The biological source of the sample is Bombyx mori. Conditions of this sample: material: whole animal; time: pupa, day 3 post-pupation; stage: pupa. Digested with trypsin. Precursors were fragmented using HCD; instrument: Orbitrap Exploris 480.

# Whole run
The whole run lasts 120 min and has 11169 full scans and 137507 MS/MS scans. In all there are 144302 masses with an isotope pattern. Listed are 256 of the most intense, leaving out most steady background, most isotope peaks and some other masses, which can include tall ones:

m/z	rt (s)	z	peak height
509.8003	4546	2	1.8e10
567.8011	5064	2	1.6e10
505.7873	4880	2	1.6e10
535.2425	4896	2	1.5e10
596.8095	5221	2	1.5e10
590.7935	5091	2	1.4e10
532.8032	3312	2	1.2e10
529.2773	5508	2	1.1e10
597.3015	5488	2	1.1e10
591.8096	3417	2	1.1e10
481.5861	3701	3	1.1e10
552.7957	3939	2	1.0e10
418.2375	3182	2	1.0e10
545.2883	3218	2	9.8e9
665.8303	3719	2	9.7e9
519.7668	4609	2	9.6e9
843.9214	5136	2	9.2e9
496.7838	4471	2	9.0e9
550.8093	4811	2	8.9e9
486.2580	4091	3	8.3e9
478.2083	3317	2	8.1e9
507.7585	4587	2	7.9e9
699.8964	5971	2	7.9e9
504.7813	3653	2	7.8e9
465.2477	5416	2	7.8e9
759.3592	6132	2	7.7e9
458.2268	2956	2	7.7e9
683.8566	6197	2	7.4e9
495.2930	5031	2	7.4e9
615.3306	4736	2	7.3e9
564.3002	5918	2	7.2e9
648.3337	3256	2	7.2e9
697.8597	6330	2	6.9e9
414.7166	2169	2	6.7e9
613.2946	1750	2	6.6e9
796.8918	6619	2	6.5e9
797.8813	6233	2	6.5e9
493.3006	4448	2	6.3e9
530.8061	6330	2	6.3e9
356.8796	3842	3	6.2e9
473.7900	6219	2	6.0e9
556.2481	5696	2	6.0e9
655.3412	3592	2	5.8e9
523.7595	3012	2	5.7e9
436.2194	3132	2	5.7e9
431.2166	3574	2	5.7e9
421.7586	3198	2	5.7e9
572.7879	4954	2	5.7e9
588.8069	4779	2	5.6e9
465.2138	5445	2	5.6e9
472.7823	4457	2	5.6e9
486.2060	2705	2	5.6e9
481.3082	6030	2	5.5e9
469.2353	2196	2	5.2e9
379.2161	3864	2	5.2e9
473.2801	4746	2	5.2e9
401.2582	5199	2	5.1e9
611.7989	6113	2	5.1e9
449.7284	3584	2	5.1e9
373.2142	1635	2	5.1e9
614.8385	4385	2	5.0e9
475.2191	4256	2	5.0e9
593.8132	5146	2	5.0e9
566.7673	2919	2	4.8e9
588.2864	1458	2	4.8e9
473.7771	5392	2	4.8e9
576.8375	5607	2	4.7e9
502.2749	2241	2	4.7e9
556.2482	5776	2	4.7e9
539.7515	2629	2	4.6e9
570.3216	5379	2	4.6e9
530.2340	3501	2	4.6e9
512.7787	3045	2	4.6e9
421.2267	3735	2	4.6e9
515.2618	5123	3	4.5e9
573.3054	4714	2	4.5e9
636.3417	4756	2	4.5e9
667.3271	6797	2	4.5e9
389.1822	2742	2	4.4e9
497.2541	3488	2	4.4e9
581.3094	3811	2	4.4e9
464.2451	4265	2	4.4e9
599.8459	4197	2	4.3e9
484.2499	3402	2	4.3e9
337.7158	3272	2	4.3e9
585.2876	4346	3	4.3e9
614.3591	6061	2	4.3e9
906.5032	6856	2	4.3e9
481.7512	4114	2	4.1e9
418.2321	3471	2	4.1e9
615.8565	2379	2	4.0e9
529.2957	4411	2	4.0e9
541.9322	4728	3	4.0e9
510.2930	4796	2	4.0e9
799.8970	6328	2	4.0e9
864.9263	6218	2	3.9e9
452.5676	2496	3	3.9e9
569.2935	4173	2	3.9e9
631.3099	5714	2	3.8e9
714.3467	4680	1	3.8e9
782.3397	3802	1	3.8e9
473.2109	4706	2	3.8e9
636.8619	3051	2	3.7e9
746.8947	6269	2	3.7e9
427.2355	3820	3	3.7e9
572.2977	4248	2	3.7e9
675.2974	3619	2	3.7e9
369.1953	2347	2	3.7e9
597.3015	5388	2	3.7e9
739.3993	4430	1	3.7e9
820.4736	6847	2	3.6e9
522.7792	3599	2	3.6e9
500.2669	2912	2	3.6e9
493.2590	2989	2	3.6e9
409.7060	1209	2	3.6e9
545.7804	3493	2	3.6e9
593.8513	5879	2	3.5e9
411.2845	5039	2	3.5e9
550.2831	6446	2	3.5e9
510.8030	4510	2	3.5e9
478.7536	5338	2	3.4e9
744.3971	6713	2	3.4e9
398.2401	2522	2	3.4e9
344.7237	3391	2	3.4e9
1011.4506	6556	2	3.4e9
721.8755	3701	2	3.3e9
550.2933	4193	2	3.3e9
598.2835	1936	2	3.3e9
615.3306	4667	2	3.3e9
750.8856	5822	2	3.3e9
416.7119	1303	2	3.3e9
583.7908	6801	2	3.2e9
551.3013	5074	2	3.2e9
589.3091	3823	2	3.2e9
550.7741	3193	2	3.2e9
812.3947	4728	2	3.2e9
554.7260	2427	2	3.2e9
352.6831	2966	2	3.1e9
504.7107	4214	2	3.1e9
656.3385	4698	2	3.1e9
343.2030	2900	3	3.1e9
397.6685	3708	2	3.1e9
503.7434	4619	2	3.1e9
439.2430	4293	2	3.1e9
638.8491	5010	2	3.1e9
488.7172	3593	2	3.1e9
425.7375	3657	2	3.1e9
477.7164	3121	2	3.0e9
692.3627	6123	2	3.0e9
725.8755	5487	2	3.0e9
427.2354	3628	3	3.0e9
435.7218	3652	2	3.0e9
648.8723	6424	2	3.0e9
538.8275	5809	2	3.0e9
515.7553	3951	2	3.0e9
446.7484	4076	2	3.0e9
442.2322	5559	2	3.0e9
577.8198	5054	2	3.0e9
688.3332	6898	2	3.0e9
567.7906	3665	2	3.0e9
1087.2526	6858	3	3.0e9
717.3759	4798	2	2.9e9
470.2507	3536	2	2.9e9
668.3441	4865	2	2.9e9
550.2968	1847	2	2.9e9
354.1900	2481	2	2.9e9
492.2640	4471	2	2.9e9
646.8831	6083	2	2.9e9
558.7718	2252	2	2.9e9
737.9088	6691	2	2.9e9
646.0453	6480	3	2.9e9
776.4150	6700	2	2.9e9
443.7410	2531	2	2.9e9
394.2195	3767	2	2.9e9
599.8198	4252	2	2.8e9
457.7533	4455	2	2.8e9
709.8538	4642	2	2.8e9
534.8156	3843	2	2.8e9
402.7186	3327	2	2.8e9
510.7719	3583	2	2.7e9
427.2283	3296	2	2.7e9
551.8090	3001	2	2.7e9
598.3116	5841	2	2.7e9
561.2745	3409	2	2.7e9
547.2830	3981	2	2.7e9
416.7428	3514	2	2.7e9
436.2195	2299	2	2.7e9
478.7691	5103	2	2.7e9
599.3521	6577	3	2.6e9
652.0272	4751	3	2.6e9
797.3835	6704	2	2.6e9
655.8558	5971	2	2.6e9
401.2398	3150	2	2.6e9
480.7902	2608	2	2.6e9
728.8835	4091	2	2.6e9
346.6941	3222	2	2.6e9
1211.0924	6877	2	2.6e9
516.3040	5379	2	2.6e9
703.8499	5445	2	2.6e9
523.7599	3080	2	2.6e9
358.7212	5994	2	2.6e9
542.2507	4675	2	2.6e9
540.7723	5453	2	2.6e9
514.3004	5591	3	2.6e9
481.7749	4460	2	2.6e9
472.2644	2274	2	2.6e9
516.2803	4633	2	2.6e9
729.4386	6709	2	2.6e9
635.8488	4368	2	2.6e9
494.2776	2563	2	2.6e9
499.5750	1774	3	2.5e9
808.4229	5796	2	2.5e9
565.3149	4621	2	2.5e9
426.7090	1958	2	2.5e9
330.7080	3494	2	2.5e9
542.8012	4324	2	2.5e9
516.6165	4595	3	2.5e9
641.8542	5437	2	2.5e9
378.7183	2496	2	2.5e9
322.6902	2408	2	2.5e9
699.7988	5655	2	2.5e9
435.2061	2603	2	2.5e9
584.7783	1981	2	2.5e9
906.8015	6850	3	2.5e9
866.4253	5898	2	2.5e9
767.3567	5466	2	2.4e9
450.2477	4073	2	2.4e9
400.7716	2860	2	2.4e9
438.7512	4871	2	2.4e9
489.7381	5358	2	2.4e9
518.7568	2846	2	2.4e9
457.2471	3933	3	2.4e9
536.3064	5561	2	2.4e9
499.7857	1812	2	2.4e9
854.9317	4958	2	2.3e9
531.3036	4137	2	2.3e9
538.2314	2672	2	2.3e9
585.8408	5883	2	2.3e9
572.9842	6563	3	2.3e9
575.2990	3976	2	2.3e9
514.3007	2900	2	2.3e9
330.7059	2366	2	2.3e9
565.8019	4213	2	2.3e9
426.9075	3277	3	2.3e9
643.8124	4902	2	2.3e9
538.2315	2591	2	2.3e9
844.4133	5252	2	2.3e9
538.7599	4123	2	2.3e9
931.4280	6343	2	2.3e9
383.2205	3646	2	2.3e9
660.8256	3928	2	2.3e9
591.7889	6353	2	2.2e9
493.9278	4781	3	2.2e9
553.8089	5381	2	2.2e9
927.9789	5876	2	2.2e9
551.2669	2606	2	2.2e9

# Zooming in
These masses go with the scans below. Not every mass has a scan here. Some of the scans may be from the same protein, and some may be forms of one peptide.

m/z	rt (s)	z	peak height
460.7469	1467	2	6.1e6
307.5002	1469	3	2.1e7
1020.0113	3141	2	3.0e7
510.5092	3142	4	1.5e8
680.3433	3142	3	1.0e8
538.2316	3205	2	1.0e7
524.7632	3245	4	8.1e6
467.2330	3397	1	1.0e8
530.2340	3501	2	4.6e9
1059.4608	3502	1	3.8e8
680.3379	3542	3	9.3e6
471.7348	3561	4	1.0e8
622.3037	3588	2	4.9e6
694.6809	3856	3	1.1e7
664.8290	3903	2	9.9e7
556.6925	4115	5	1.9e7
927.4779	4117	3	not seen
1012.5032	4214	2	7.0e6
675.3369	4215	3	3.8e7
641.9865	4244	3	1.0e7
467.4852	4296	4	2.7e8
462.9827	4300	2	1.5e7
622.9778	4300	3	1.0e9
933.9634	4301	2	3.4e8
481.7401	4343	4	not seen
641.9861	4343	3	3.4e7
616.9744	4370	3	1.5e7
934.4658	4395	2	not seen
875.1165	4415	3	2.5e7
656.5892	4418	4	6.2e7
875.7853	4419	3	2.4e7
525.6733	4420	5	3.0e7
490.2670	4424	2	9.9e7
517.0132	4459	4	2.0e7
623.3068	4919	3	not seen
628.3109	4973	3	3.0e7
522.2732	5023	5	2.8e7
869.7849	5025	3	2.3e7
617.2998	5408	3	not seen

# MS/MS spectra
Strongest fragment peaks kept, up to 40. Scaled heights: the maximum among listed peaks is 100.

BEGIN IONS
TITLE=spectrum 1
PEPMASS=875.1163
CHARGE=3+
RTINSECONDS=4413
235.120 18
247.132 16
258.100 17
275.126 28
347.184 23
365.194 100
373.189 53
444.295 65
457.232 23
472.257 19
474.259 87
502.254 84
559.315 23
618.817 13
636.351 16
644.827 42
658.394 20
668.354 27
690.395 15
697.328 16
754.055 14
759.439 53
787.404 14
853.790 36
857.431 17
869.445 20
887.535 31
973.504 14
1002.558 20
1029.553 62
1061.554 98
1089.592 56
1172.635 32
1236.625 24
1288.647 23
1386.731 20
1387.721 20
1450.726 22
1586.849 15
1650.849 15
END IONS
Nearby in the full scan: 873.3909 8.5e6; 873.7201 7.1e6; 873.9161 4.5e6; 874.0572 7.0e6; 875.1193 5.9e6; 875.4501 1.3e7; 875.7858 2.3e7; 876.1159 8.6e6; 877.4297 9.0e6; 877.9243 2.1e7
Peak annotations: 444.295 y4; 658.394 y6 +VD; 759.439 y7 +T; 887.535 y8 +K; 1002.558 y9 +D; 1089.592 y10 +S; 1236.625 y11 +M(+15.99); 618.817 y11^2; 668.354 y12^2 +V; 1450.726 y13 +D; 1650.849 y15 +SI; 1061.554 y19^2; 365.194 b3 +LNH; 502.254 b4 +H; 973.504 b8; 1288.647 b11 +SID; 644.827 b11^2; 1387.721 b12 +V; 1172.635 y11-64; 636.351 y12-64^2; 1386.731 y13-64; 1586.849 y15-64; 1029.553 y19-64^2; 347.184 b3-18; 474.259 a4; 853.790 parent-64^3; 869.445 parent-17^3; 235.120 internal HP; 247.132 internal HH-28; 275.126 internal HH; 373.189 internal PFQ; 472.257 internal PFQV
Best hit: LNHHPFQVSIDVM(+15.99)SDKTVDAVVR, 0.99

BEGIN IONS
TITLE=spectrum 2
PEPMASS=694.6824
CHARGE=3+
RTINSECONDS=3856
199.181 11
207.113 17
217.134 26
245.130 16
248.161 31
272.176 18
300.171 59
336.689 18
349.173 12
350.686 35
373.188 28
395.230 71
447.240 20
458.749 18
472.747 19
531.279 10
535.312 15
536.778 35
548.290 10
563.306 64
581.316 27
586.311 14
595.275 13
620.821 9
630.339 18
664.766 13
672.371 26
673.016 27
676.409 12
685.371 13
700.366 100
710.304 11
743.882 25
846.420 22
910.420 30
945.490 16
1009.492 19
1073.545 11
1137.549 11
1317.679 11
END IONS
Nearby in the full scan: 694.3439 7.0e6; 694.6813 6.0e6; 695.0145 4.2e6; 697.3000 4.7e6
Peak annotations: no ion series assigned
Best hit: unknown

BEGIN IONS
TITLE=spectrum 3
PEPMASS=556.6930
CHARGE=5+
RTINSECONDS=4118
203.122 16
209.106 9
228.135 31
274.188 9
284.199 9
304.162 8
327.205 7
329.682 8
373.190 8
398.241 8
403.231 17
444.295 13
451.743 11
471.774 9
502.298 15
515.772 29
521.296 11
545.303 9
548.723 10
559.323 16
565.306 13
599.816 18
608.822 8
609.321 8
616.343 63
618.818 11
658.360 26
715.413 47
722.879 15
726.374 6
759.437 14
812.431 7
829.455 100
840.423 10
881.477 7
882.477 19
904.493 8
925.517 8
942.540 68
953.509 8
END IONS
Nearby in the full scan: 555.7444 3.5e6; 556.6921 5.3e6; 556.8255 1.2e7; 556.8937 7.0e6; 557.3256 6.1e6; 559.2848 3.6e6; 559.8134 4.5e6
Compared with scan 1, the neutral mass is about 156.10 Da heavier. Shared peaks include scan 1's y4, y7 and y11^2. Shifted by that mass, divided by the ion's charge: that scan's b3 to 521.296 (b4 here), b4 to 658.360 (b5 here), b11^2 to 722.879 (b12^2 here).
Peak annotations: 274.188 y2 +VR; 444.295 y4 +AV; 559.323 y5 +D; 759.437 y7 +TV; 545.303 y10^2 +SDK; 618.818 y11^2 +M(+15.99); 521.296 b4; 658.360 b5 +H; 329.682 b5^2; 451.743 b7^2 +PF; 515.772 b8^2 +Q; 565.306 b9^2 +V; 608.822 b10^2 +S; 722.879 b12^2 +ID; 599.816 b10-18^2; 373.190 internal PFQ; 609.321 b10^2+i
Best hit: RLNHHPFQVSIDVM(+15.99)SDKTVDAVVR, 0.99

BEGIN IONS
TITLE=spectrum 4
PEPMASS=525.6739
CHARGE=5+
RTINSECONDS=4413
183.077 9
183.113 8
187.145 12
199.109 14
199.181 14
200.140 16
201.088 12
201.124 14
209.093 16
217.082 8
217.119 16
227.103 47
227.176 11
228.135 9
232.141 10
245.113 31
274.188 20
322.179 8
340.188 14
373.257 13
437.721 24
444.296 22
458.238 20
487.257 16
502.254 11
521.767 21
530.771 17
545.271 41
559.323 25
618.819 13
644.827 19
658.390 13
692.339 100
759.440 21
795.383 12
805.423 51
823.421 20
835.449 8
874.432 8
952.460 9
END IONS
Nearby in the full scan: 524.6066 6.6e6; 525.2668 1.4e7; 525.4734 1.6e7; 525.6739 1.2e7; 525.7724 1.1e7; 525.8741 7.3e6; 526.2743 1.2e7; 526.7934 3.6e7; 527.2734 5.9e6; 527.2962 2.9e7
Peak annotations: 274.188 y2 +VR; 373.257 y3 +V; 444.296 y4 +A; 559.323 y5 +D; 658.390 y6 +V; 759.440 y7 +T; 618.819 y11^2; 228.135 b2 +LN; 502.254 b4 +HH; 874.432 b7 +PFQ; 437.721 b7^2; 487.257 b8^2 +V; 530.771 b9^2 +S; 644.827 b11^2 +ID; 521.767 b9-18^2; 200.140 a2
Best hit: LNHHPFQVSIDVM(+15.99)SDKTVDAVVR selected as M+1, 0.99

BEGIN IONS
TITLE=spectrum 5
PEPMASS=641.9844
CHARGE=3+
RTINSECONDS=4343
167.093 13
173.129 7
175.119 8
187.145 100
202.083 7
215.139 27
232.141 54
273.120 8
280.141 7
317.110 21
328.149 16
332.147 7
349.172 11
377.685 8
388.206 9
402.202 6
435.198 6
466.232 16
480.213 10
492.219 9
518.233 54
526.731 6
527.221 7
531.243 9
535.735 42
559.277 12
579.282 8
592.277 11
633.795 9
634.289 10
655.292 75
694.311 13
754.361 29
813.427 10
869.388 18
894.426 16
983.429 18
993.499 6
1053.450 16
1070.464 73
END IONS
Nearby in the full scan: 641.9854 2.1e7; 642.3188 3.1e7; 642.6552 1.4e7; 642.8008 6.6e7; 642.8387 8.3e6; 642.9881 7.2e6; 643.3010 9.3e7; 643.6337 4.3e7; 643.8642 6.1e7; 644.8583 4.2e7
Peak annotations: 349.172 y3 +SDK; 480.213 y4 +M; 579.282 y5 +V; 694.311 y6 +D; 894.426 y8 +SI; 993.499 y9 +V; 559.277 b4; 280.141 b4^2; 402.202 b6^2 +PF; 466.232 b7^2 +Q; 332.147 y3-17
Best hit: LNH(+57.02)HPFQVSIDVMSDK, 0.20; or LNHH(+57.02)PFQVSIDVMSDK, 0.15
The doubt is over which residue is modified.

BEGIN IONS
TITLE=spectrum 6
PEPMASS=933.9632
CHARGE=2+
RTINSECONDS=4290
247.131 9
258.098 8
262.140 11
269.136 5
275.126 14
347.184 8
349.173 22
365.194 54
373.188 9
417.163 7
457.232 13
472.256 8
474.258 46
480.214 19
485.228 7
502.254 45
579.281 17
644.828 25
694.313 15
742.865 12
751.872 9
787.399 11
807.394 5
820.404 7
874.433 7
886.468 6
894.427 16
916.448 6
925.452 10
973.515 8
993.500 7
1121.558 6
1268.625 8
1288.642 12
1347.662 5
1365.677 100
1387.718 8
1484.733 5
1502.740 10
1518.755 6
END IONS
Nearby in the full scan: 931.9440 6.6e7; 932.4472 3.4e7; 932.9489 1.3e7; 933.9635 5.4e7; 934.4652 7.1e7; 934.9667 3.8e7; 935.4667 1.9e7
Compared with scan 1, the neutral mass is about 756.42 Da lighter. Recurring here: that scan's b3, b4, b11, b11^2 and b12. Moved by the same mass: that scan's y11 to 480.214 (y4 here), y13 to 694.313 (y6 here), y15 to 894.427 (y8 here).
Peak annotations: 262.140 y2 +DK; 349.173 y3 +S; 480.214 y4 +M; 579.281 y5 +V; 694.313 y6 +D; 807.394 y7 +I; 894.427 y8 +S; 993.500 y9 +V; 1121.558 y10 +Q; 1268.625 y11 +F; 1365.677 y12 +P; 1502.740 y13 +H; 751.872 y13^2; 820.404 y14^2 +H; 365.194 b3 +LNH; 502.254 b4 +H; 874.433 b7 +PFQ; 1288.642 b11; 644.828 b11^2; 1387.718 b12 +V; 1518.755 b13 +M; 1347.662 y12-18; 1484.733 y13-18; 742.865 y13-18^2; 347.184 b3-18; 485.228 b4-17; 474.258 a4; 925.452 parent-17^2; 247.131 internal HH-28; 275.126 internal HH; 373.188 internal PFQ; 472.256 internal PFQV
Best hit: LNHHPFQVSIDVMSDK, 0.99

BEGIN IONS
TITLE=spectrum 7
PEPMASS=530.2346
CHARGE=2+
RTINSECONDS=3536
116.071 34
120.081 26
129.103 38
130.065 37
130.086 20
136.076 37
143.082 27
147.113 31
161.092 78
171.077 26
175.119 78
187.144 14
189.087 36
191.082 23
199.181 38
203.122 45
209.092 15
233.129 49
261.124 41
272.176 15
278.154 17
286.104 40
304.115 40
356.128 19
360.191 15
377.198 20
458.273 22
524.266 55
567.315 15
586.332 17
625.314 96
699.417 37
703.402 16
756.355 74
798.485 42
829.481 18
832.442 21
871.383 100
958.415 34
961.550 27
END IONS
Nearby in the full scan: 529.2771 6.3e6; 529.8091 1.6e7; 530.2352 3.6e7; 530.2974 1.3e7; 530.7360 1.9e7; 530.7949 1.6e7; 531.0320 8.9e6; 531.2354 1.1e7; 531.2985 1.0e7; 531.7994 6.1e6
Peak annotations: 175.119 y1 +R; 377.198 y3 +MA; 524.266 y4 +F; 625.314 y5 +T; 756.355 y6 +M; 871.383 y7 +D; 958.415 y8 +S; 189.087 b2 +TS; 304.115 b3 +D; 171.077 b2-18; 286.104 b3-18; 161.092 a2; 120.081 imm. F
Best hit: TSDMTFMAR, 0.99

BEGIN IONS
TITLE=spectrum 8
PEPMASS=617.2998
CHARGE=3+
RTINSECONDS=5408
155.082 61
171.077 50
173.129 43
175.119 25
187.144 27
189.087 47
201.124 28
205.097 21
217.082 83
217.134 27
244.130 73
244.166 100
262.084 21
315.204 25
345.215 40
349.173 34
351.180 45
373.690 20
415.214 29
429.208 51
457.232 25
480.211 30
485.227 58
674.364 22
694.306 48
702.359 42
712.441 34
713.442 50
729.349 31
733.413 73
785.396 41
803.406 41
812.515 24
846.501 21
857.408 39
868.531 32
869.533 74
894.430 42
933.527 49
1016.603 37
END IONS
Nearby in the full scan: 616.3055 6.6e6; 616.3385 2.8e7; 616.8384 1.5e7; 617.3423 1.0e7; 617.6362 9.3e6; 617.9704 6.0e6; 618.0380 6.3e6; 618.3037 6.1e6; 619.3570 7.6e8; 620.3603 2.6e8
Peak annotations: 349.173 y3 +SDK; 480.211 y4 +M; 694.306 y6 +DV; 894.430 y8 +SI; 485.227 b4; 729.349 b6 +PF; 857.408 b7 +Q; 429.208 b7^2; 244.130 y2-18; 457.232 a4
Best hit: LN(-17.03)HHPFQVSIDVMSDK, 0.35

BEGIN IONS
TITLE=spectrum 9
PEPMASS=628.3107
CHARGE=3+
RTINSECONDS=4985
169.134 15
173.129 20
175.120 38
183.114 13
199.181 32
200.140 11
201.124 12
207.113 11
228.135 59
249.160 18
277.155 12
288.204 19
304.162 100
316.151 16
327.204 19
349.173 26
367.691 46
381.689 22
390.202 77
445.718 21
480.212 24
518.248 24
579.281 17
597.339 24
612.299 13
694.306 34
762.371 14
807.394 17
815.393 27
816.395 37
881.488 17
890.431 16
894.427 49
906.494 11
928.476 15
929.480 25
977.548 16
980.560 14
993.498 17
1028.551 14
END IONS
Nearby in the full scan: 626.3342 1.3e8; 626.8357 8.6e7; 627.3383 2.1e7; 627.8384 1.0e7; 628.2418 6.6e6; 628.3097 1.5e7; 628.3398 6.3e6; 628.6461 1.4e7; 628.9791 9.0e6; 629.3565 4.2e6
Peak annotations: 349.173 y3 +SDK; 480.212 y4 +M; 579.281 y5 +V; 694.306 y6 +D; 807.394 y7 +I; 894.427 y8 +S; 993.498 y9 +V; 228.135 b2 +LN; 518.248 b4 +HH(+15.99); 762.371 b6 +PF; 381.689 b6^2; 890.431 b7 +Q; 445.718 b7^2; 200.140 a2; 316.151 internal SID
Best hit: LNHH(+15.99)PFQVSIDVMSDK, 0.35; or LNH(+15.99)HPFQVSIDVMSDK, 0.35
The doubt is over which residue is modified.

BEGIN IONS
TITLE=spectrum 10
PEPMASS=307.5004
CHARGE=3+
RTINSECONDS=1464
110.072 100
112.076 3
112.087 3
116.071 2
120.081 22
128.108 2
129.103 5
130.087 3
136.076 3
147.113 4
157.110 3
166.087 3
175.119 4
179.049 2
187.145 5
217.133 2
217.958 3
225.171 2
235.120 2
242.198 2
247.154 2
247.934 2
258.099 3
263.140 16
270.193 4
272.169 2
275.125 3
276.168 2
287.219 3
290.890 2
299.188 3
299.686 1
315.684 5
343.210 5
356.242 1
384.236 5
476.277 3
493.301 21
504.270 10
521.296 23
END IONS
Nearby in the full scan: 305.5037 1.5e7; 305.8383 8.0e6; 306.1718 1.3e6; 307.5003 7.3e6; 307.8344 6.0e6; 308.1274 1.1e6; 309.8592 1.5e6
Peak annotations: 166.087 y1 +F; 263.140 y2 +P; 270.193 b2 +RL; 384.236 b3 +N; 521.296 b4 +H; 504.270 b4-17; 242.198 a2; 356.242 a3; 493.301 a4; 235.120 internal HP; 275.125 internal HH; 110.072 imm. H; 112.087 imm. R-17; 120.081 imm. F
Best hit: RLNHHPF, 0.95

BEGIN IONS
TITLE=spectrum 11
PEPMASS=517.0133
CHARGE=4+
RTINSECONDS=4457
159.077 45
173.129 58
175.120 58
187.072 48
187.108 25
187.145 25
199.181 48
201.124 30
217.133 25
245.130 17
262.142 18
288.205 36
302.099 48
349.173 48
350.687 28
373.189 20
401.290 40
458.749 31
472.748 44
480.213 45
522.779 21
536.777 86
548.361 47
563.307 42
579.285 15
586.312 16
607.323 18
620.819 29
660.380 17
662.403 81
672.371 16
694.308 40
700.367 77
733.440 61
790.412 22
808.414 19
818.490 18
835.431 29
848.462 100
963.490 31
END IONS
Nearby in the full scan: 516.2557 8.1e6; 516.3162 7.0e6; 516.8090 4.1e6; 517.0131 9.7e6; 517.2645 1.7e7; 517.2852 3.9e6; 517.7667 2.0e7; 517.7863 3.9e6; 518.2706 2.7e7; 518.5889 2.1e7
Against scan 6, the neutral mass is about 198.11 Da heavier. Recurring here: scan 6's y2, y3, y4, y5 and y6. Moved by the same mass: that scan's b3 to 563.307 (b4 here), b4 to 700.367 (b5 here).
Peak annotations: 262.142 y2 +DK; 349.173 y3 +S; 480.213 y4 +M; 579.285 y5 +V; 694.308 y6 +D; 563.307 b4; 700.367 b5 +H; 350.687 b5^2; 472.748 b7^2 +PF; 536.777 b8^2 +Q; 586.312 b9^2 +V; 620.819 b10-18^2; 672.371 a5; 373.189 internal PFQ
Best hit: (+42.01)-RLNHHPFQVSIDVMSDK, 0.80

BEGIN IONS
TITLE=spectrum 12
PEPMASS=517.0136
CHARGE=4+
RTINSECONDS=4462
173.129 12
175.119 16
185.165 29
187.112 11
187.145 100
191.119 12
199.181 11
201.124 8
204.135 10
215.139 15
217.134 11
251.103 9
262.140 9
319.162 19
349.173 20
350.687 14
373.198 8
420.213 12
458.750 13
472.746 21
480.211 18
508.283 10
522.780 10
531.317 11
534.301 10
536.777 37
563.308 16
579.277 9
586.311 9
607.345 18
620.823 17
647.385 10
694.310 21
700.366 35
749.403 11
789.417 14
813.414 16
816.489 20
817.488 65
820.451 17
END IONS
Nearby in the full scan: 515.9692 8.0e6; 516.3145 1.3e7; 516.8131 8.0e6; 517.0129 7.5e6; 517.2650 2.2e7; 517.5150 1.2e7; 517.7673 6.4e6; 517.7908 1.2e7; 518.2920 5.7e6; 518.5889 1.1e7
Against scan 6, this peptide measures about 198.11 Da heavier. The peaks in common include scan 6's y2, y3, y4, y5 and y6. Moved by the same mass: scan 6's b3 to 563.308 (b4 here), b4 to 700.366 (b5 here).
Peak annotations: 262.140 y2 +DK; 349.173 y3 +S; 480.211 y4 +M; 579.277 y5 +V; 694.310 y6 +D; 563.308 b4; 700.366 b5 +H; 350.687 b5^2; 472.746 b7^2 +PF; 536.777 b8^2 +Q; 586.311 b9^2 +V; 620.823 b10-18^2
Best hit: (+42.01)-RLNHHPFQVSIDVMSDK, 0.70

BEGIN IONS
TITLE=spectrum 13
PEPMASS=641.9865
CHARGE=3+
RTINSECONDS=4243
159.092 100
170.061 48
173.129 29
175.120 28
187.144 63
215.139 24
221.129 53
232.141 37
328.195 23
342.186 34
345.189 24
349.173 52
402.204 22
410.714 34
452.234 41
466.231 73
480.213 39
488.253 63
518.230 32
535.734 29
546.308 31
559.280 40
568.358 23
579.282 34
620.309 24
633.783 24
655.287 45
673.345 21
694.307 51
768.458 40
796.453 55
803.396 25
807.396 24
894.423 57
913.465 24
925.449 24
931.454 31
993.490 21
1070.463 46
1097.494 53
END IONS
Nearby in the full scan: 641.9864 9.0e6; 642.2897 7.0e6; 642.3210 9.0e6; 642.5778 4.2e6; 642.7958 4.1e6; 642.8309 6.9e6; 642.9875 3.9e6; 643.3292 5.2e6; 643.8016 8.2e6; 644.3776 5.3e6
Peak annotations: 349.173 y3 +SDK; 480.213 y4 +M; 579.282 y5 +V; 694.307 y6 +D; 807.396 y7 +I; 894.423 y8 +S; 993.490 y9 +V; 559.280 b4; 803.396 b6 +PF; 402.204 b6^2; 931.454 b7 +Q; 466.231 b7^2; 673.345 b11^2; 488.253 y9-18^2
Best hit: LNHH(+57.02)PFQVSIDVMSDK, 0.30; or LNH(+57.02)HPFQVSIDVMSDK, 0.30; or (+57.02)-LNHHPFQVSIDVMSDK, 0.10
The doubt is over which residue is modified.

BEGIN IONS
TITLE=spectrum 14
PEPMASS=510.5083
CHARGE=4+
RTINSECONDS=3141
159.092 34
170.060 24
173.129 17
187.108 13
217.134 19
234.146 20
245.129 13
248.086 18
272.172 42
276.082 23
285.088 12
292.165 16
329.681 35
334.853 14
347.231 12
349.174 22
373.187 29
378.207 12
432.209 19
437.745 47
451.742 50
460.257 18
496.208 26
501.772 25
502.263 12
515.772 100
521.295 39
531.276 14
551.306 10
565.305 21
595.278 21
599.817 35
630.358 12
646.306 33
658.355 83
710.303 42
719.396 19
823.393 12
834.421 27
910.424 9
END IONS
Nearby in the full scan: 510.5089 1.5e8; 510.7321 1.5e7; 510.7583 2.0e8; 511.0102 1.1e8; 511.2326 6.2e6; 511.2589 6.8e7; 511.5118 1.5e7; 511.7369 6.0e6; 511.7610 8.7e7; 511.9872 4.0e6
Against scan 3, the neutral mass is about 740.42 Da lighter. Recurring here: scan 3's b4, b5, b5^2, b7^2, b8^2 and b9^2.
Peak annotations: 349.174 y3 +SDK; 496.208 y4 +M(+15.99); 595.278 y5 +V; 710.303 y6 +D; 823.393 y7 +I; 910.424 y8 +S; 521.295 b4; 658.355 b5 +H; 329.681 b5^2; 378.207 b6^2 +P; 451.742 b7^2 +F; 515.772 b8^2 +Q; 565.305 b9^2 +V; 432.209 y4-64; 531.276 y5-64; 646.306 y6-64; 599.817 b10-18^2; 630.358 a5; 187.108 internal VS; 217.134 internal PF-28; 245.129 internal PF; 373.187 internal PFQ
Best hit: RLNHHPFQVSIDVM(+15.99)SDK, 0.99

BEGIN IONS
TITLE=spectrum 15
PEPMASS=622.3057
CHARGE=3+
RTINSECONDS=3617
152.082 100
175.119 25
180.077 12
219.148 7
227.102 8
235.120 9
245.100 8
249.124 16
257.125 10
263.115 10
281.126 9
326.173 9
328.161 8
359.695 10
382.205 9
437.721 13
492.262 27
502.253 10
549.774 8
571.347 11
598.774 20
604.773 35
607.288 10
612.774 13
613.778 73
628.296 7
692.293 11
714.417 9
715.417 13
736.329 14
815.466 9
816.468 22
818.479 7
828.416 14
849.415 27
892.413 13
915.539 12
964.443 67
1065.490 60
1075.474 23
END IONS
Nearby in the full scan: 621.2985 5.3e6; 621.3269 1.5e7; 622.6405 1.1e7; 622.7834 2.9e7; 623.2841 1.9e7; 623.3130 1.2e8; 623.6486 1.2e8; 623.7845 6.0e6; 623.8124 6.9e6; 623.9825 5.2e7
Peak annotations: 692.293 y6; 892.413 y8 +SI; 502.253 b4; 437.721 b7^2 +PFQ; 227.102 y2-17; 628.296 y6-64
Best hit: LNHHPFQVSIDVM(+15.99)SD(-18.01)K, 0.15; or LNHHPFQVSID(-18.01)VM(+15.99)SDK, 0.10; or LNHHPFQVSIDVM(+15.99)S(-18.01)DK, 0.05
The doubt is over which residue is modified.

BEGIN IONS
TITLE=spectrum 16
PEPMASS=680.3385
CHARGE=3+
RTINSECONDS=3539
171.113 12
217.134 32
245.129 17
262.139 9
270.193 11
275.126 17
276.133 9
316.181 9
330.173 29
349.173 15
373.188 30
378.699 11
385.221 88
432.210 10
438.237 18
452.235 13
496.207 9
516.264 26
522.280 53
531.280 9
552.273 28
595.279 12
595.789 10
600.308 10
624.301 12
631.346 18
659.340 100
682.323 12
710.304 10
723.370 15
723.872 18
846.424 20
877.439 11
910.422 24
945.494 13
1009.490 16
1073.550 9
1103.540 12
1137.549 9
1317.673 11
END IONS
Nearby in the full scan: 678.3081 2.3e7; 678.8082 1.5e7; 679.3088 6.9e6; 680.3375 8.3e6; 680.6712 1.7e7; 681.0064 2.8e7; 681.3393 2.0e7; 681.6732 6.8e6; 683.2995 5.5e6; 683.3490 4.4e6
The same neutral mass as scan 14, in a different charge state, but 7 min later. The peaks in common include that scan's y3, y4, y5, y6 and y8.
Peak annotations: 262.139 y2 +DK; 349.173 y3 +S; 496.207 y4 +M(+15.99); 595.279 y5 +V; 710.304 y6 +D; 910.422 y8 +SI; 1009.490 y9 +V; 1137.549 y10 +Q; 270.193 b2 +RL; 432.210 y4-64; 531.280 y5-64; 846.424 y8-64; 945.494 y9-64; 1073.550 y10-64; 1317.673 y12-64; 600.308 b10-17^2
Best hit: RLNHHPFQVSIDVM(+15.99)SDK, 0.90

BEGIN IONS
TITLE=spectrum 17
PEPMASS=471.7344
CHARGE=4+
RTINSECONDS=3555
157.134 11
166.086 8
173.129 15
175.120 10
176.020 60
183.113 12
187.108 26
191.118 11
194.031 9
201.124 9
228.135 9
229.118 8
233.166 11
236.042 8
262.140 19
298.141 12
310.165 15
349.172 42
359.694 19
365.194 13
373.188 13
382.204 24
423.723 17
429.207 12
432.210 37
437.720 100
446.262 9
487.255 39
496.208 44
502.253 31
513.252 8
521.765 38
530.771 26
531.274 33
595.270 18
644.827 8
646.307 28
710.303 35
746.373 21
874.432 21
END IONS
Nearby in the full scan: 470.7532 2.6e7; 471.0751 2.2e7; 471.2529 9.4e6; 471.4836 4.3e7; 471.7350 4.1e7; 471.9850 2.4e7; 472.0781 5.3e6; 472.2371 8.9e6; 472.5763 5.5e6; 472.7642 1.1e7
Peak annotations: 262.140 y2 +DK; 349.172 y3 +S; 496.208 y4 +M(+15.99); 298.141 y5^2 +V; 710.303 y6 +D; 228.135 b2 +LN; 365.194 b3 +H; 502.253 b4 +H; 746.373 b6 +PF; 874.432 b7 +Q; 437.720 b7^2; 487.255 b8^2 +V; 530.771 b9^2 +S; 644.827 b11^2 +ID; 166.086 y3-18^2; 432.210 y4-64; 646.307 y6-64; 429.207 b7-17^2; 521.765 b9-18^2; 173.129 internal SI-28; 183.113 internal SI-18; 187.108 internal VS; 201.124 internal SI; 229.118 internal ID; 373.188 internal PFQ; 531.274 b9^2+i
Best hit: LNHHPFQVSIDVM(+15.99)SDK selected as M+1, 0.99

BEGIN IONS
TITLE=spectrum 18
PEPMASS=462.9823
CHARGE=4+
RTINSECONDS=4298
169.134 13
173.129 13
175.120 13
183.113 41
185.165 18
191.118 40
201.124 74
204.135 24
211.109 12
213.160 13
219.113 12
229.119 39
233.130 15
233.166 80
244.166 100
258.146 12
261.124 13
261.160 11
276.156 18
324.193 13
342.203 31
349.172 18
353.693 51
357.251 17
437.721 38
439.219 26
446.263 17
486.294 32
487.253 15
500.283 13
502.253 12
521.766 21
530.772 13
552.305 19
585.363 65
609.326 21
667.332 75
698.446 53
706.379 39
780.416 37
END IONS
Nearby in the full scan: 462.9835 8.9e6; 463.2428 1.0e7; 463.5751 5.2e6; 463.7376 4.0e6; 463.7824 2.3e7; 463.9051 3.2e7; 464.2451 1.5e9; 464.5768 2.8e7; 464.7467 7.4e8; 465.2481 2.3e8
Peak annotations: 349.172 y3 +SDK; 502.253 b4; 437.721 b7^2 +PFQ; 487.253 b8^2 +V; 530.772 b9^2 +S; 211.109 b2-17; 521.766 b9-18^2
Best hit: LNHHPFQVSID(-18.01)VMSDK, 0.20; or LNHHPFQVS(-18.01)IDVMSDK, 0.10
The doubt is over which residue is modified.

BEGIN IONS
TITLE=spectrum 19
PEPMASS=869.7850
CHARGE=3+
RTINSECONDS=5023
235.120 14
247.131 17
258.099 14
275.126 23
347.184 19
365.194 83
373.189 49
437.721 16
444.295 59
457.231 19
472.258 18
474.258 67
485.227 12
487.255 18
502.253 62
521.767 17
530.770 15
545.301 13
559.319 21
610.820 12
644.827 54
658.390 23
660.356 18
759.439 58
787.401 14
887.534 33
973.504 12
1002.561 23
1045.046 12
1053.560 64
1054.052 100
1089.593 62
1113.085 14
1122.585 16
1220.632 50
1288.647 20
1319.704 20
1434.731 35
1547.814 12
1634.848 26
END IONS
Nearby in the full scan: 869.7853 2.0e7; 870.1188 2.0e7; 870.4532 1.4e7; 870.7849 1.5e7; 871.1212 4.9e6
Relative to scan 1, this peptide measures about 15.99 Da lighter. Shared peaks include that scan's b11, b11^2, y4, y6, y7, y8, y9 and y10. Shifted by that mass, divided by the ion's charge: that scan's y11 to 1220.632, y11^2 to 610.820, y12^2 to 660.356, y13 to 1434.731, y15 to 1634.848.
Peak annotations: 444.295 y4; 559.319 y5 +D; 658.390 y6 +V; 759.439 y7 +T; 887.534 y8 +K; 1002.561 y9 +D; 1089.593 y10 +S; 545.301 y10^2; 1220.632 y11 +M; 610.820 y11^2; 1319.704 y12 +V; 660.356 y12^2; 1434.731 y13 +D; 1547.814 y14 +I; 1634.848 y15 +S; 1053.560 y19^2; 365.194 b3 +LNH; 502.253 b4 +H; 437.721 b7^2 +PFQ; 973.504 b8 +V; 487.255 b8^2; 530.770 b9^2 +S; 1288.647 b11 +ID; 644.827 b11^2; 1045.046 y19-17^2; 1113.085 y20-18^2; 347.184 b3-18; 485.227 b4-17; 521.767 b9-18^2; 474.258 a4; 235.120 internal HP; 247.131 internal HH-28; 275.126 internal HH; 373.189 internal PFQ; 472.258 internal PFQV; 1054.052 y19^2+i
Best hit: LNHHPFQVSIDVMSDKTVDAVVR, 0.99

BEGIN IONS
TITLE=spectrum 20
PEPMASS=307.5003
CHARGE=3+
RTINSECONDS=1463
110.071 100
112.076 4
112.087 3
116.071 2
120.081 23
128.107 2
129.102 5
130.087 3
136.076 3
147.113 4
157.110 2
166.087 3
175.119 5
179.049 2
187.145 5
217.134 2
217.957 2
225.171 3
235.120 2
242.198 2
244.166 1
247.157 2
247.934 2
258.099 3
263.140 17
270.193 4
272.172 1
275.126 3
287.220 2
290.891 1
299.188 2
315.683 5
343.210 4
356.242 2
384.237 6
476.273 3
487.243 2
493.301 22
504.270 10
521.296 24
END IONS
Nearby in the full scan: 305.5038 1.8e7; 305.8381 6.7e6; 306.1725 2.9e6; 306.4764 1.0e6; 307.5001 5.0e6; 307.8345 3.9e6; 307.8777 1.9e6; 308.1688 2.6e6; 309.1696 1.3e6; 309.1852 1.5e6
Same precursor as scan 10 and at about the same time. Recurring here: that scan's b2, b3, b4, y1 and y2.
Peak annotations: 166.087 y1 +F; 263.140 y2 +P; 270.193 b2 +RL; 384.237 b3 +N; 521.296 b4 +H; 504.270 b4-17; 242.198 a2; 356.242 a3; 493.301 a4; 235.120 internal HP; 275.126 internal HH; 110.071 imm. H; 112.087 imm. R-17; 120.081 imm. F
Best hit: RLNHHPF, 0.95

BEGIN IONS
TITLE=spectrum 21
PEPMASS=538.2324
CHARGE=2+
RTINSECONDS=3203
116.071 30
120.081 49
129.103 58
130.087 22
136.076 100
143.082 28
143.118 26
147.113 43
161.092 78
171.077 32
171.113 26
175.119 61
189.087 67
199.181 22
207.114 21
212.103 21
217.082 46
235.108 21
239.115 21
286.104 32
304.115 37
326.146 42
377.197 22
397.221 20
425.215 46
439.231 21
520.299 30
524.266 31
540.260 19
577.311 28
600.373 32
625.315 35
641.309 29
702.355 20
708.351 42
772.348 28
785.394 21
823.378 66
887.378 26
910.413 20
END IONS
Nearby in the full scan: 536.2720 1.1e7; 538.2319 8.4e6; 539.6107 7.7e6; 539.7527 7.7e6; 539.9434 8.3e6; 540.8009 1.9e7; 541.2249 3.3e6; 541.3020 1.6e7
Against scan 7, the neutral mass is about 16.00 Da heavier. The peaks in common include scan 7's b2, b3, y1, y3, y4 and y5. Shifted by that mass: scan 7's y6 to 772.348, y7 to 887.378.
Peak annotations: 175.119 y1 +R; 377.197 y3 +MA; 524.266 y4 +F; 625.315 y5 +T; 772.348 y6 +M(+15.99); 887.378 y7 +D; 189.087 b2 +TS; 304.115 b3 +D; 708.351 y6-64; 823.378 y7-64; 910.413 y8-64; 171.077 b2-18; 286.104 b3-18; 161.092 a2; 120.081 imm. F
Best hit: TSDM(+15.99)TFMAR, 0.85; or TSDMTFM(+15.99)AR, 0.10
The doubt is over which residue is modified.

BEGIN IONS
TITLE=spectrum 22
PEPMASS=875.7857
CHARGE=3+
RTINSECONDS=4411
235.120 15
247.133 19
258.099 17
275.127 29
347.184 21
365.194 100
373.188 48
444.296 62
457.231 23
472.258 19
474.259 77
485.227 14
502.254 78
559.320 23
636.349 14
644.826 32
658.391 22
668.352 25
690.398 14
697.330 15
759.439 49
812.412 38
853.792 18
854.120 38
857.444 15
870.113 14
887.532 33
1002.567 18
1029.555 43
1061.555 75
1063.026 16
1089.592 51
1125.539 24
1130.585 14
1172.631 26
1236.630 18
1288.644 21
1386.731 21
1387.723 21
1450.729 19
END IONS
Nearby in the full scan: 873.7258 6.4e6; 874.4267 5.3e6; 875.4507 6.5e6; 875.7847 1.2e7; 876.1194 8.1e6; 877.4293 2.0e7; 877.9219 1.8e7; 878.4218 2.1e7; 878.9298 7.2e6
Peak annotations: 444.296 y4; 559.320 y5 +D; 658.391 y6 +V; 759.439 y7 +T; 887.532 y8 +K; 1002.567 y9 +D; 1089.592 y10 +S; 1236.630 y11 +M(+15.99); 668.352 y12^2 +V; 1450.729 y13 +D; 1061.555 y19^2; 365.194 b3 +LNH; 502.254 b4 +H; 1288.644 b11; 644.826 b11^2; 1387.723 b12 +V; 1172.631 y11-64; 636.349 y12-64^2; 1386.731 y13-64; 1029.555 y19-64^2; 347.184 b3-18; 485.227 b4-17; 474.259 a4; 235.120 internal HP; 247.133 internal HH-28; 275.127 internal HH; 373.188 internal PFQ; 472.258 internal PFQV
Best hit: LNHHPFQVSIDVM(+15.99)SDKTVDAVVR selected as M+2, 0.99

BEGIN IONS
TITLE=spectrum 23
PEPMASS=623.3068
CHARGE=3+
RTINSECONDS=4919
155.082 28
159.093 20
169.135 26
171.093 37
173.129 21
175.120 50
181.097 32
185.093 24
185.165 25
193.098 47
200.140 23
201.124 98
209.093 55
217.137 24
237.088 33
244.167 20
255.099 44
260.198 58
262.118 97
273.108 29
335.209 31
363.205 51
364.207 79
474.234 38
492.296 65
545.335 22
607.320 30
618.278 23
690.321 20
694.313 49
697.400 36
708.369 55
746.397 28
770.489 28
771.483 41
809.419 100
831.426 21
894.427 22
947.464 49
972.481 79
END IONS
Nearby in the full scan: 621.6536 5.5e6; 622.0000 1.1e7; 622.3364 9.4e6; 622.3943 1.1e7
Peak annotations: 694.313 y6; 894.427 y8 +SI; 201.124 a2
Best hit: LN(+0.98)HHPFQVSIDVMSDK, 0.30; or MLSRYMRTEC(+57.02)LNHR selected as M+1, 0.20
The fragments do not clearly separate these candidates.

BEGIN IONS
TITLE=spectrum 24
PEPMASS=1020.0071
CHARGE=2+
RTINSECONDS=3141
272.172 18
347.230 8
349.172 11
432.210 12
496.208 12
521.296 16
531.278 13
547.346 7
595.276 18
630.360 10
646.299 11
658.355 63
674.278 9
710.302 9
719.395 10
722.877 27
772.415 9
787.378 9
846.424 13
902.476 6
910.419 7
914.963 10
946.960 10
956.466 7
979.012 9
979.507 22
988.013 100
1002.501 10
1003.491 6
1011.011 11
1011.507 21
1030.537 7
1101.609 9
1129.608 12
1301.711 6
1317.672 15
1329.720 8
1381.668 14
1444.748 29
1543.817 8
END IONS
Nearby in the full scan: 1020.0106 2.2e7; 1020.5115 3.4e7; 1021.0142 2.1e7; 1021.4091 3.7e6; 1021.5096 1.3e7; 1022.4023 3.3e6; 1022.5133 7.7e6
Same neutral mass as scan 14, in a different charge state and at about the same time. The peaks in common include that scan's b4, b5, y3, y4, y5, y6 and y8.
Peak annotations: 349.172 y3 +SDK; 496.208 y4 +M(+15.99); 595.276 y5 +V; 710.302 y6 +D; 910.419 y8 +SI; 1381.668 y12; 521.296 b4; 658.355 b5 +H; 902.476 b7 +PF; 1030.537 b8 +Q; 1129.608 b9 +V; 1329.720 b11 +SI; 1444.748 b12 +D; 722.877 b12^2; 1543.817 b13 +V; 772.415 b13^2; 946.960 b16^2 +M(+15.99)SD; 432.210 y4-64; 531.278 y5-64; 846.424 y8-64; 1317.672 y12-64; 630.360 a5; 1101.609 a9; 988.013 parent-64^2; 1011.011 parent-18^2; 1011.507 parent-17^2
Best hit: RLNHHPFQVSIDVM(+15.99)SDK, 0.99

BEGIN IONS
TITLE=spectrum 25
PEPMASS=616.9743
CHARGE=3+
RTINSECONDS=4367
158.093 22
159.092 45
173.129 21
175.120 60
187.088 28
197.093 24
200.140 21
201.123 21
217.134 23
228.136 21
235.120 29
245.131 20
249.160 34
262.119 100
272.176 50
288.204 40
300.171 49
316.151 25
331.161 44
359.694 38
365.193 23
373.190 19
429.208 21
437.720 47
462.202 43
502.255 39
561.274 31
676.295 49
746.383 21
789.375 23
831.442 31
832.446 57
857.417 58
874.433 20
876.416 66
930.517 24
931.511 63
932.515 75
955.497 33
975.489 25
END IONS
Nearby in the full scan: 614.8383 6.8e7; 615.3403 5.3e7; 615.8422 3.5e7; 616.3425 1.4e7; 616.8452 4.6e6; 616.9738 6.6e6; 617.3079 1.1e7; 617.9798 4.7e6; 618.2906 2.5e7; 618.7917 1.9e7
Relative to scan 6, this peptide measures about 18.01 Da lighter. Recurring here: that scan's b3, b4 and b7. Shifted by that mass: that scan's y3 to 331.161, y4 to 462.202, y5 to 561.274, y6 to 676.295, y7 to 789.375.
Peak annotations: 331.161 y3 +SD(-18.01)K; 462.202 y4 +M; 561.274 y5 +V; 676.295 y6 +D; 789.375 y7 +I; 876.416 y8 +S; 975.489 y9 +V; 228.136 b2 +LN; 365.193 b3 +H; 502.255 b4 +H; 746.383 b6 +PF; 874.433 b7 +Q; 437.720 b7^2; 857.417 b7-17; 429.208 b7-17^2; 955.497 b8-18; 200.140 a2; 316.151 internal SID; 373.190 internal PFQ
Best hit: LNHHPFQVSIDVMSD(-18.01)K, 0.60; or LNHHPFQVSIDVMS(-18.01)DK, 0.30
The doubt is over which residue is modified.

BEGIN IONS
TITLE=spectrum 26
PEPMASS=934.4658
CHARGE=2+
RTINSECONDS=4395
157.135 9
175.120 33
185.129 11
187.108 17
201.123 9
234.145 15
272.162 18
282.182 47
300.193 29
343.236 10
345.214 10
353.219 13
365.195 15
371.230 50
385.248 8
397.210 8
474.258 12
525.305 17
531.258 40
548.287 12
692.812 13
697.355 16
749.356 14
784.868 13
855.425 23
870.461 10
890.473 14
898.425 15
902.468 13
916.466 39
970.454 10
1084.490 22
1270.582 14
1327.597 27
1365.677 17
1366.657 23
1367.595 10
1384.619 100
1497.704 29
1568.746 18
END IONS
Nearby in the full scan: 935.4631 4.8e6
Peak annotations: 1365.677 y12; 365.195 b3 +LNH
Best hit: LNHHPFQVSIDVMSDK selected as M+1, 0.45

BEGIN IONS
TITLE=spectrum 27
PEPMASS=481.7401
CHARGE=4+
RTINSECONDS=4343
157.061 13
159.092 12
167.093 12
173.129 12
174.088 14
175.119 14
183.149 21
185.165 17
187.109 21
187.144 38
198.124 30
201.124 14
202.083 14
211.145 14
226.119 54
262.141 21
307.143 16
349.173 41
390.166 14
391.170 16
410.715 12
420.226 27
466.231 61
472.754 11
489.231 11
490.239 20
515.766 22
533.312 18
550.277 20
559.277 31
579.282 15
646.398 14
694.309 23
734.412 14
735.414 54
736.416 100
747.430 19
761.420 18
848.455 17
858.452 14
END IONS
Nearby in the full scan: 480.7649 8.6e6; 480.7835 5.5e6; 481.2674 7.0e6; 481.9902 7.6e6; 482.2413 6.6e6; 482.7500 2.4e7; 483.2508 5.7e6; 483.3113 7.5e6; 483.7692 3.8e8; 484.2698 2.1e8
Peak annotations: 262.141 y2 +DK; 349.173 y3 +S; 579.282 y5 +VM; 694.309 y6 +D; 559.277 b4; 466.231 b7^2 +PFQ; 515.766 b8^2 +V; 550.277 b9-18^2
Best hit: LNH(+57.02)HPFQVSIDVMSDK, 0.15; or LNHH(+57.02)PFQVSIDVMSDK, 0.15; or (+57.02)-LNHHPFQVSIDVMSDK, 0.05
The doubt is over which residue is modified.

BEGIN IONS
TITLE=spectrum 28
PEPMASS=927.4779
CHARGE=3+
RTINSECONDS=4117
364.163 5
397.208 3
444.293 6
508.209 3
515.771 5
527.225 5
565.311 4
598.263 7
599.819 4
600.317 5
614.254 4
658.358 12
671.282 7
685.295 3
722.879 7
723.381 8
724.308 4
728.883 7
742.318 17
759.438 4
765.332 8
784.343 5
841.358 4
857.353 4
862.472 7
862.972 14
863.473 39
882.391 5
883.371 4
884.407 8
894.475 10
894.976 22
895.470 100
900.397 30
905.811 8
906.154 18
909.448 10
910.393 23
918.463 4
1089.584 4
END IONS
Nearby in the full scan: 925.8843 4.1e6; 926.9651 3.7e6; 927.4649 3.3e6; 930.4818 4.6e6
Peak annotations: 444.293 y4; 759.438 y7 +TVD; 1089.584 y10 +SDK; 658.358 b5; 515.771 b8^2 +PFQ; 565.311 b9^2 +V; 722.879 b12^2 +SID; 599.819 b10-18^2; 600.317 b10-17^2; 723.381 b12^2+i
Best hit: RLNHHPFQVSIDVM(+15.99)SDKTVDAVVR selected as M+1, 0.80

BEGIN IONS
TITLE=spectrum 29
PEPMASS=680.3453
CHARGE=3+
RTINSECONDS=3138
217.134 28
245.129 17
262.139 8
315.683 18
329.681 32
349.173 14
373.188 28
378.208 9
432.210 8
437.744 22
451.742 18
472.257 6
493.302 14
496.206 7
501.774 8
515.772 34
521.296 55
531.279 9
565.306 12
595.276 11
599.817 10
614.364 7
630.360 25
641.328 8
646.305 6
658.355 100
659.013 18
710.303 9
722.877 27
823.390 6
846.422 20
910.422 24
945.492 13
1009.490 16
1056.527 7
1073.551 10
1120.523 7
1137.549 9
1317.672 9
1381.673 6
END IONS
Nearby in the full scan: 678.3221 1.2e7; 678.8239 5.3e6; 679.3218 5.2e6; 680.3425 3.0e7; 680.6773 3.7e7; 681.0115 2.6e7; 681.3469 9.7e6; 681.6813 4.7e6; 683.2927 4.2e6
Same neutral mass as scan 14, at another charge and at about the same time. Recurring here: scan 14's b8^2, b9^2, y3, y4, y5, y6, y7 and y8.
Peak annotations: 262.139 y2 +DK; 349.173 y3 +S; 496.206 y4 +M(+15.99); 595.276 y5 +V; 710.303 y6 +D; 823.390 y7 +I; 910.422 y8 +S; 1009.490 y9 +V; 1137.549 y10 +Q; 1381.673 y12 +PF; 521.296 b4; 658.355 b5 +H; 329.681 b5^2; 378.208 b6^2 +P; 451.742 b7^2 +F; 515.772 b8^2 +Q; 565.306 b9^2 +V; 722.877 b12^2 +SID; 432.210 y4-64; 531.279 y5-64; 646.305 y6-64; 846.422 y8-64; 945.492 y9-64; 1073.551 y10-64; 1120.523 y10-17; 1317.672 y12-64; 641.328 b5-17; 599.817 b10-18^2; 493.302 a4; 630.360 a5; 659.013 parent-64^3; 217.134 internal PF-28; 245.129 internal PF; 373.188 internal PFQ; 472.257 internal PFQV
Best hit: RLNHHPFQVSIDVM(+15.99)SDK, 0.99

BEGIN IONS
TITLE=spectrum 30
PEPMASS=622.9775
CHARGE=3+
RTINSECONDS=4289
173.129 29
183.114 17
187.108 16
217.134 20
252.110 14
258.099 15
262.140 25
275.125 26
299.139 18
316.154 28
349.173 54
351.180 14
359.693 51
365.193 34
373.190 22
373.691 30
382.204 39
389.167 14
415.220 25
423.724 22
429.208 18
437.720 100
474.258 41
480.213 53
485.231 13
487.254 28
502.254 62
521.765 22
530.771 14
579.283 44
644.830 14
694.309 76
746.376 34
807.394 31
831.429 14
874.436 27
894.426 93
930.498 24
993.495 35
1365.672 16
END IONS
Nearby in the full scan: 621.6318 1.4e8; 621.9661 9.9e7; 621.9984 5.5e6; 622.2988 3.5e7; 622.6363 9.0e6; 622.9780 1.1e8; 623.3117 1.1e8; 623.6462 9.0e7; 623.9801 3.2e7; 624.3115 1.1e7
The same neutral mass as scan 6, in a different charge state and at about the same time. Shared peaks include scan 6's y3, y4, y5, y6, y7, y8, y9 and y12.
Peak annotations: 262.140 y2 +DK; 349.173 y3 +S; 480.213 y4 +M; 579.283 y5 +V; 694.309 y6 +D; 807.394 y7 +I; 894.426 y8 +S; 993.495 y9 +V; 1365.672 y12 +PFQ; 365.193 b3 +LNH; 502.254 b4 +H; 746.376 b6 +PF; 373.691 b6^2; 874.436 b7 +Q; 437.720 b7^2; 487.254 b8^2 +V; 530.771 b9^2 +S; 644.830 b11^2 +ID; 485.231 b4-17; 429.208 b7-17^2; 521.765 b9-18^2; 474.258 a4; 187.108 internal VS; 252.110 internal NH; 275.125 internal HH; 316.154 internal SID; 373.190 internal PFQ; 389.167 internal NHH; 415.220 internal VSID
Best hit: LNHHPFQVSIDVMSDK, 0.99

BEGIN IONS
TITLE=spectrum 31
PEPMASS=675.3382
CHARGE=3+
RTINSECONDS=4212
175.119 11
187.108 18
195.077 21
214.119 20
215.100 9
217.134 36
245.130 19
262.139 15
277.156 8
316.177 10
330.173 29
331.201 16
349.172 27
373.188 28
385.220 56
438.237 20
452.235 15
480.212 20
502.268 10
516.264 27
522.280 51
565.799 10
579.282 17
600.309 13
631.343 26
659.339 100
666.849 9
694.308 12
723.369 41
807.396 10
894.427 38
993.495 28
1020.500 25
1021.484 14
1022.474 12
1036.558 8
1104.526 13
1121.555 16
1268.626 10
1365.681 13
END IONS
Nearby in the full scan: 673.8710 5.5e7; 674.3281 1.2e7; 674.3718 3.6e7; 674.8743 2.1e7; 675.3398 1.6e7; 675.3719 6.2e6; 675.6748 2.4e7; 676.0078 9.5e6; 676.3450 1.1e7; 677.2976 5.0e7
Against scan 6, this peptide measures about 157.08 Da heavier. Shared peaks include scan 6's y5, y6, y7, y8, y9, y10, y11 and y12. Moved by the same mass, divided by the ion's charge: scan 6's b3 to 522.280 (b4 here), b4 to 659.339 (b5 here), b11^2 to 723.369 (b12^2 here).
Peak annotations: 262.139 y2 +DK; 349.172 y3 +S; 480.212 y4 +M; 579.282 y5 +V; 694.308 y6 +D; 807.396 y7 +I; 894.427 y8 +S; 993.495 y9 +V; 1121.555 y10 +Q; 1268.626 y11 +F; 1365.681 y12 +P; 385.220 b3 +RLN(+0.98); 522.280 b4 +H; 659.339 b5 +H; 330.173 b5^2; 452.235 b7^2 +PF; 516.264 b8^2 +Q; 565.799 b9^2 +V; 723.369 b12^2 +SID; 1104.526 y10-17; 600.309 b10-18^2; 631.343 a5; 187.108 internal VS; 217.134 internal PF-28; 245.130 internal PF; 373.188 internal PFQ
Best hit: RLN(+0.98)HHPFQVSIDVMSDK, 0.95

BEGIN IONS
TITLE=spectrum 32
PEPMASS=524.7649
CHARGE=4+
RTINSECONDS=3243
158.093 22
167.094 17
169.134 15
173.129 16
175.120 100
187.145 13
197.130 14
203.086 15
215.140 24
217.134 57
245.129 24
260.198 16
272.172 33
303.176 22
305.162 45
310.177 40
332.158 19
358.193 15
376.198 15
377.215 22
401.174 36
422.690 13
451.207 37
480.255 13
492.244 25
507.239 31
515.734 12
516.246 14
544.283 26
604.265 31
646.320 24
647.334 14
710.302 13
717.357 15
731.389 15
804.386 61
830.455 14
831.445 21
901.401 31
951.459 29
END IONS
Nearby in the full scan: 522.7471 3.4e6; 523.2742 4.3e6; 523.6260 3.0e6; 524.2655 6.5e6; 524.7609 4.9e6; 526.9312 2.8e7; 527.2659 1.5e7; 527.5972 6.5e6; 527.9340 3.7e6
Peak annotations: no ion series assigned
Best hit: no confident match

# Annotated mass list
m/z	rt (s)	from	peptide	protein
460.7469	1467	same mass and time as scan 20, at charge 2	RLNHHPF	SP1
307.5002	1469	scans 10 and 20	RLNHHPF	SP1
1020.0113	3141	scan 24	RLNHHPFQVSIDVM(+15.99)SDK	SP1
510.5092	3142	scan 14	RLNHHPFQVSIDVM(+15.99)SDK	SP1
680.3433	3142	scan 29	RLNHHPFQVSIDVM(+15.99)SDK	SP1
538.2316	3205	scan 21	TSDM(+15.99)TFMAR (site uncertain)	SP1
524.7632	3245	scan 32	unassigned	-
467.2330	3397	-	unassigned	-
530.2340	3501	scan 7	TSDMTFMAR	SP1
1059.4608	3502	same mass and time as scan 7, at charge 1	TSDMTFMAR	SP1
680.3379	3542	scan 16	RLNHHPFQVSIDVM(+15.99)SDK	SP1
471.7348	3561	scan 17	LNHHPFQVSIDVM(+15.99)SDK selected as M+1	SP1
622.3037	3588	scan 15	LNHHPFQVSIDVM(+15.99)SD(-18.01)K (only a guess)	SP1, if the peptide is right
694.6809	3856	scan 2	unassigned	-
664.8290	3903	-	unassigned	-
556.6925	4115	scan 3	RLNHHPFQVSIDVM(+15.99)SDKTVDAVVR	SP1
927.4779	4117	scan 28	RLNHHPFQVSIDVM(+15.99)SDKTVDAVVR selected as M+1 (uncertain)	SP1, if the peptide is right
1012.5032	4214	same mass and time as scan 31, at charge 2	RLN(+0.98)HHPFQVSIDVMSDK	SP1
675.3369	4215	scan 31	RLN(+0.98)HHPFQVSIDVMSDK	SP1
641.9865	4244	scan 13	LNHH(+57.02)PFQVSIDVMSDK (only a guess)	SP1, if the peptide is right
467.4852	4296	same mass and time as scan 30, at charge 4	LNHHPFQVSIDVMSDK	SP1
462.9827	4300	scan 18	LNHHPFQVSID(-18.01)VMSDK (only a guess)	SP1, if the peptide is right
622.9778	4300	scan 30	LNHHPFQVSIDVMSDK	SP1
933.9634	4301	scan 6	LNHHPFQVSIDVMSDK	SP1
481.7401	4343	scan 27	LNH(+57.02)HPFQVSIDVMSDK (only a guess)	SP1, if the peptide is right
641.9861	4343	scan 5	LNH(+57.02)HPFQVSIDVMSDK (only a guess)	SP1, if the peptide is right
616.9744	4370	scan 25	LNHHPFQVSIDVMSD(-18.01)K (site uncertain)	SP1
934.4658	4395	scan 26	LNHHPFQVSIDVMSDK selected as M+1 (only a guess)	SP1, if the peptide is right
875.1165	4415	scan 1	LNHHPFQVSIDVM(+15.99)SDKTVDAVVR	SP1
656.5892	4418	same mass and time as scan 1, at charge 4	LNHHPFQVSIDVM(+15.99)SDKTVDAVVR	SP1
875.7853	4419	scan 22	LNHHPFQVSIDVM(+15.99)SDKTVDAVVR selected as M+2	SP1
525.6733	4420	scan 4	LNHHPFQVSIDVM(+15.99)SDKTVDAVVR selected as M+1	SP1
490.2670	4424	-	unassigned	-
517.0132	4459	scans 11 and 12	(+42.01)-RLNHHPFQVSIDVMSDK (uncertain)	SP1, if the peptide is right
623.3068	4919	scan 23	LN(+0.98)HHPFQVSIDVMSDK (only a guess)	SP1, if the peptide is right
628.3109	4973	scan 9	LNHH(+15.99)PFQVSIDVMSDK (only a guess)	SP1, if the peptide is right
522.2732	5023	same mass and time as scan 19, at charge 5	LNHHPFQVSIDVMSDKTVDAVVR	SP1
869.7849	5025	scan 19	LNHHPFQVSIDVMSDKTVDAVVR	SP1
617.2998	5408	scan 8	LN(-17.03)HHPFQVSIDVMSDK (only a guess)	SP1, if the peptide is right

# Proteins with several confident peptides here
- Scans 1, 3, 4, 6, 7, 10, 14, 16, 17, 19, 20, 21, 22, 24, 25, 29, 30 and 31: 6 peptides of Sex-specific storage-protein 1 (SP1, P09179). These scans cover residues 496-504 and 507-530 of its 747 residues. Scans 5, 8, 9, 11, 12, 13, 15, 18, 23, 26, 27 and 28 may belong here too.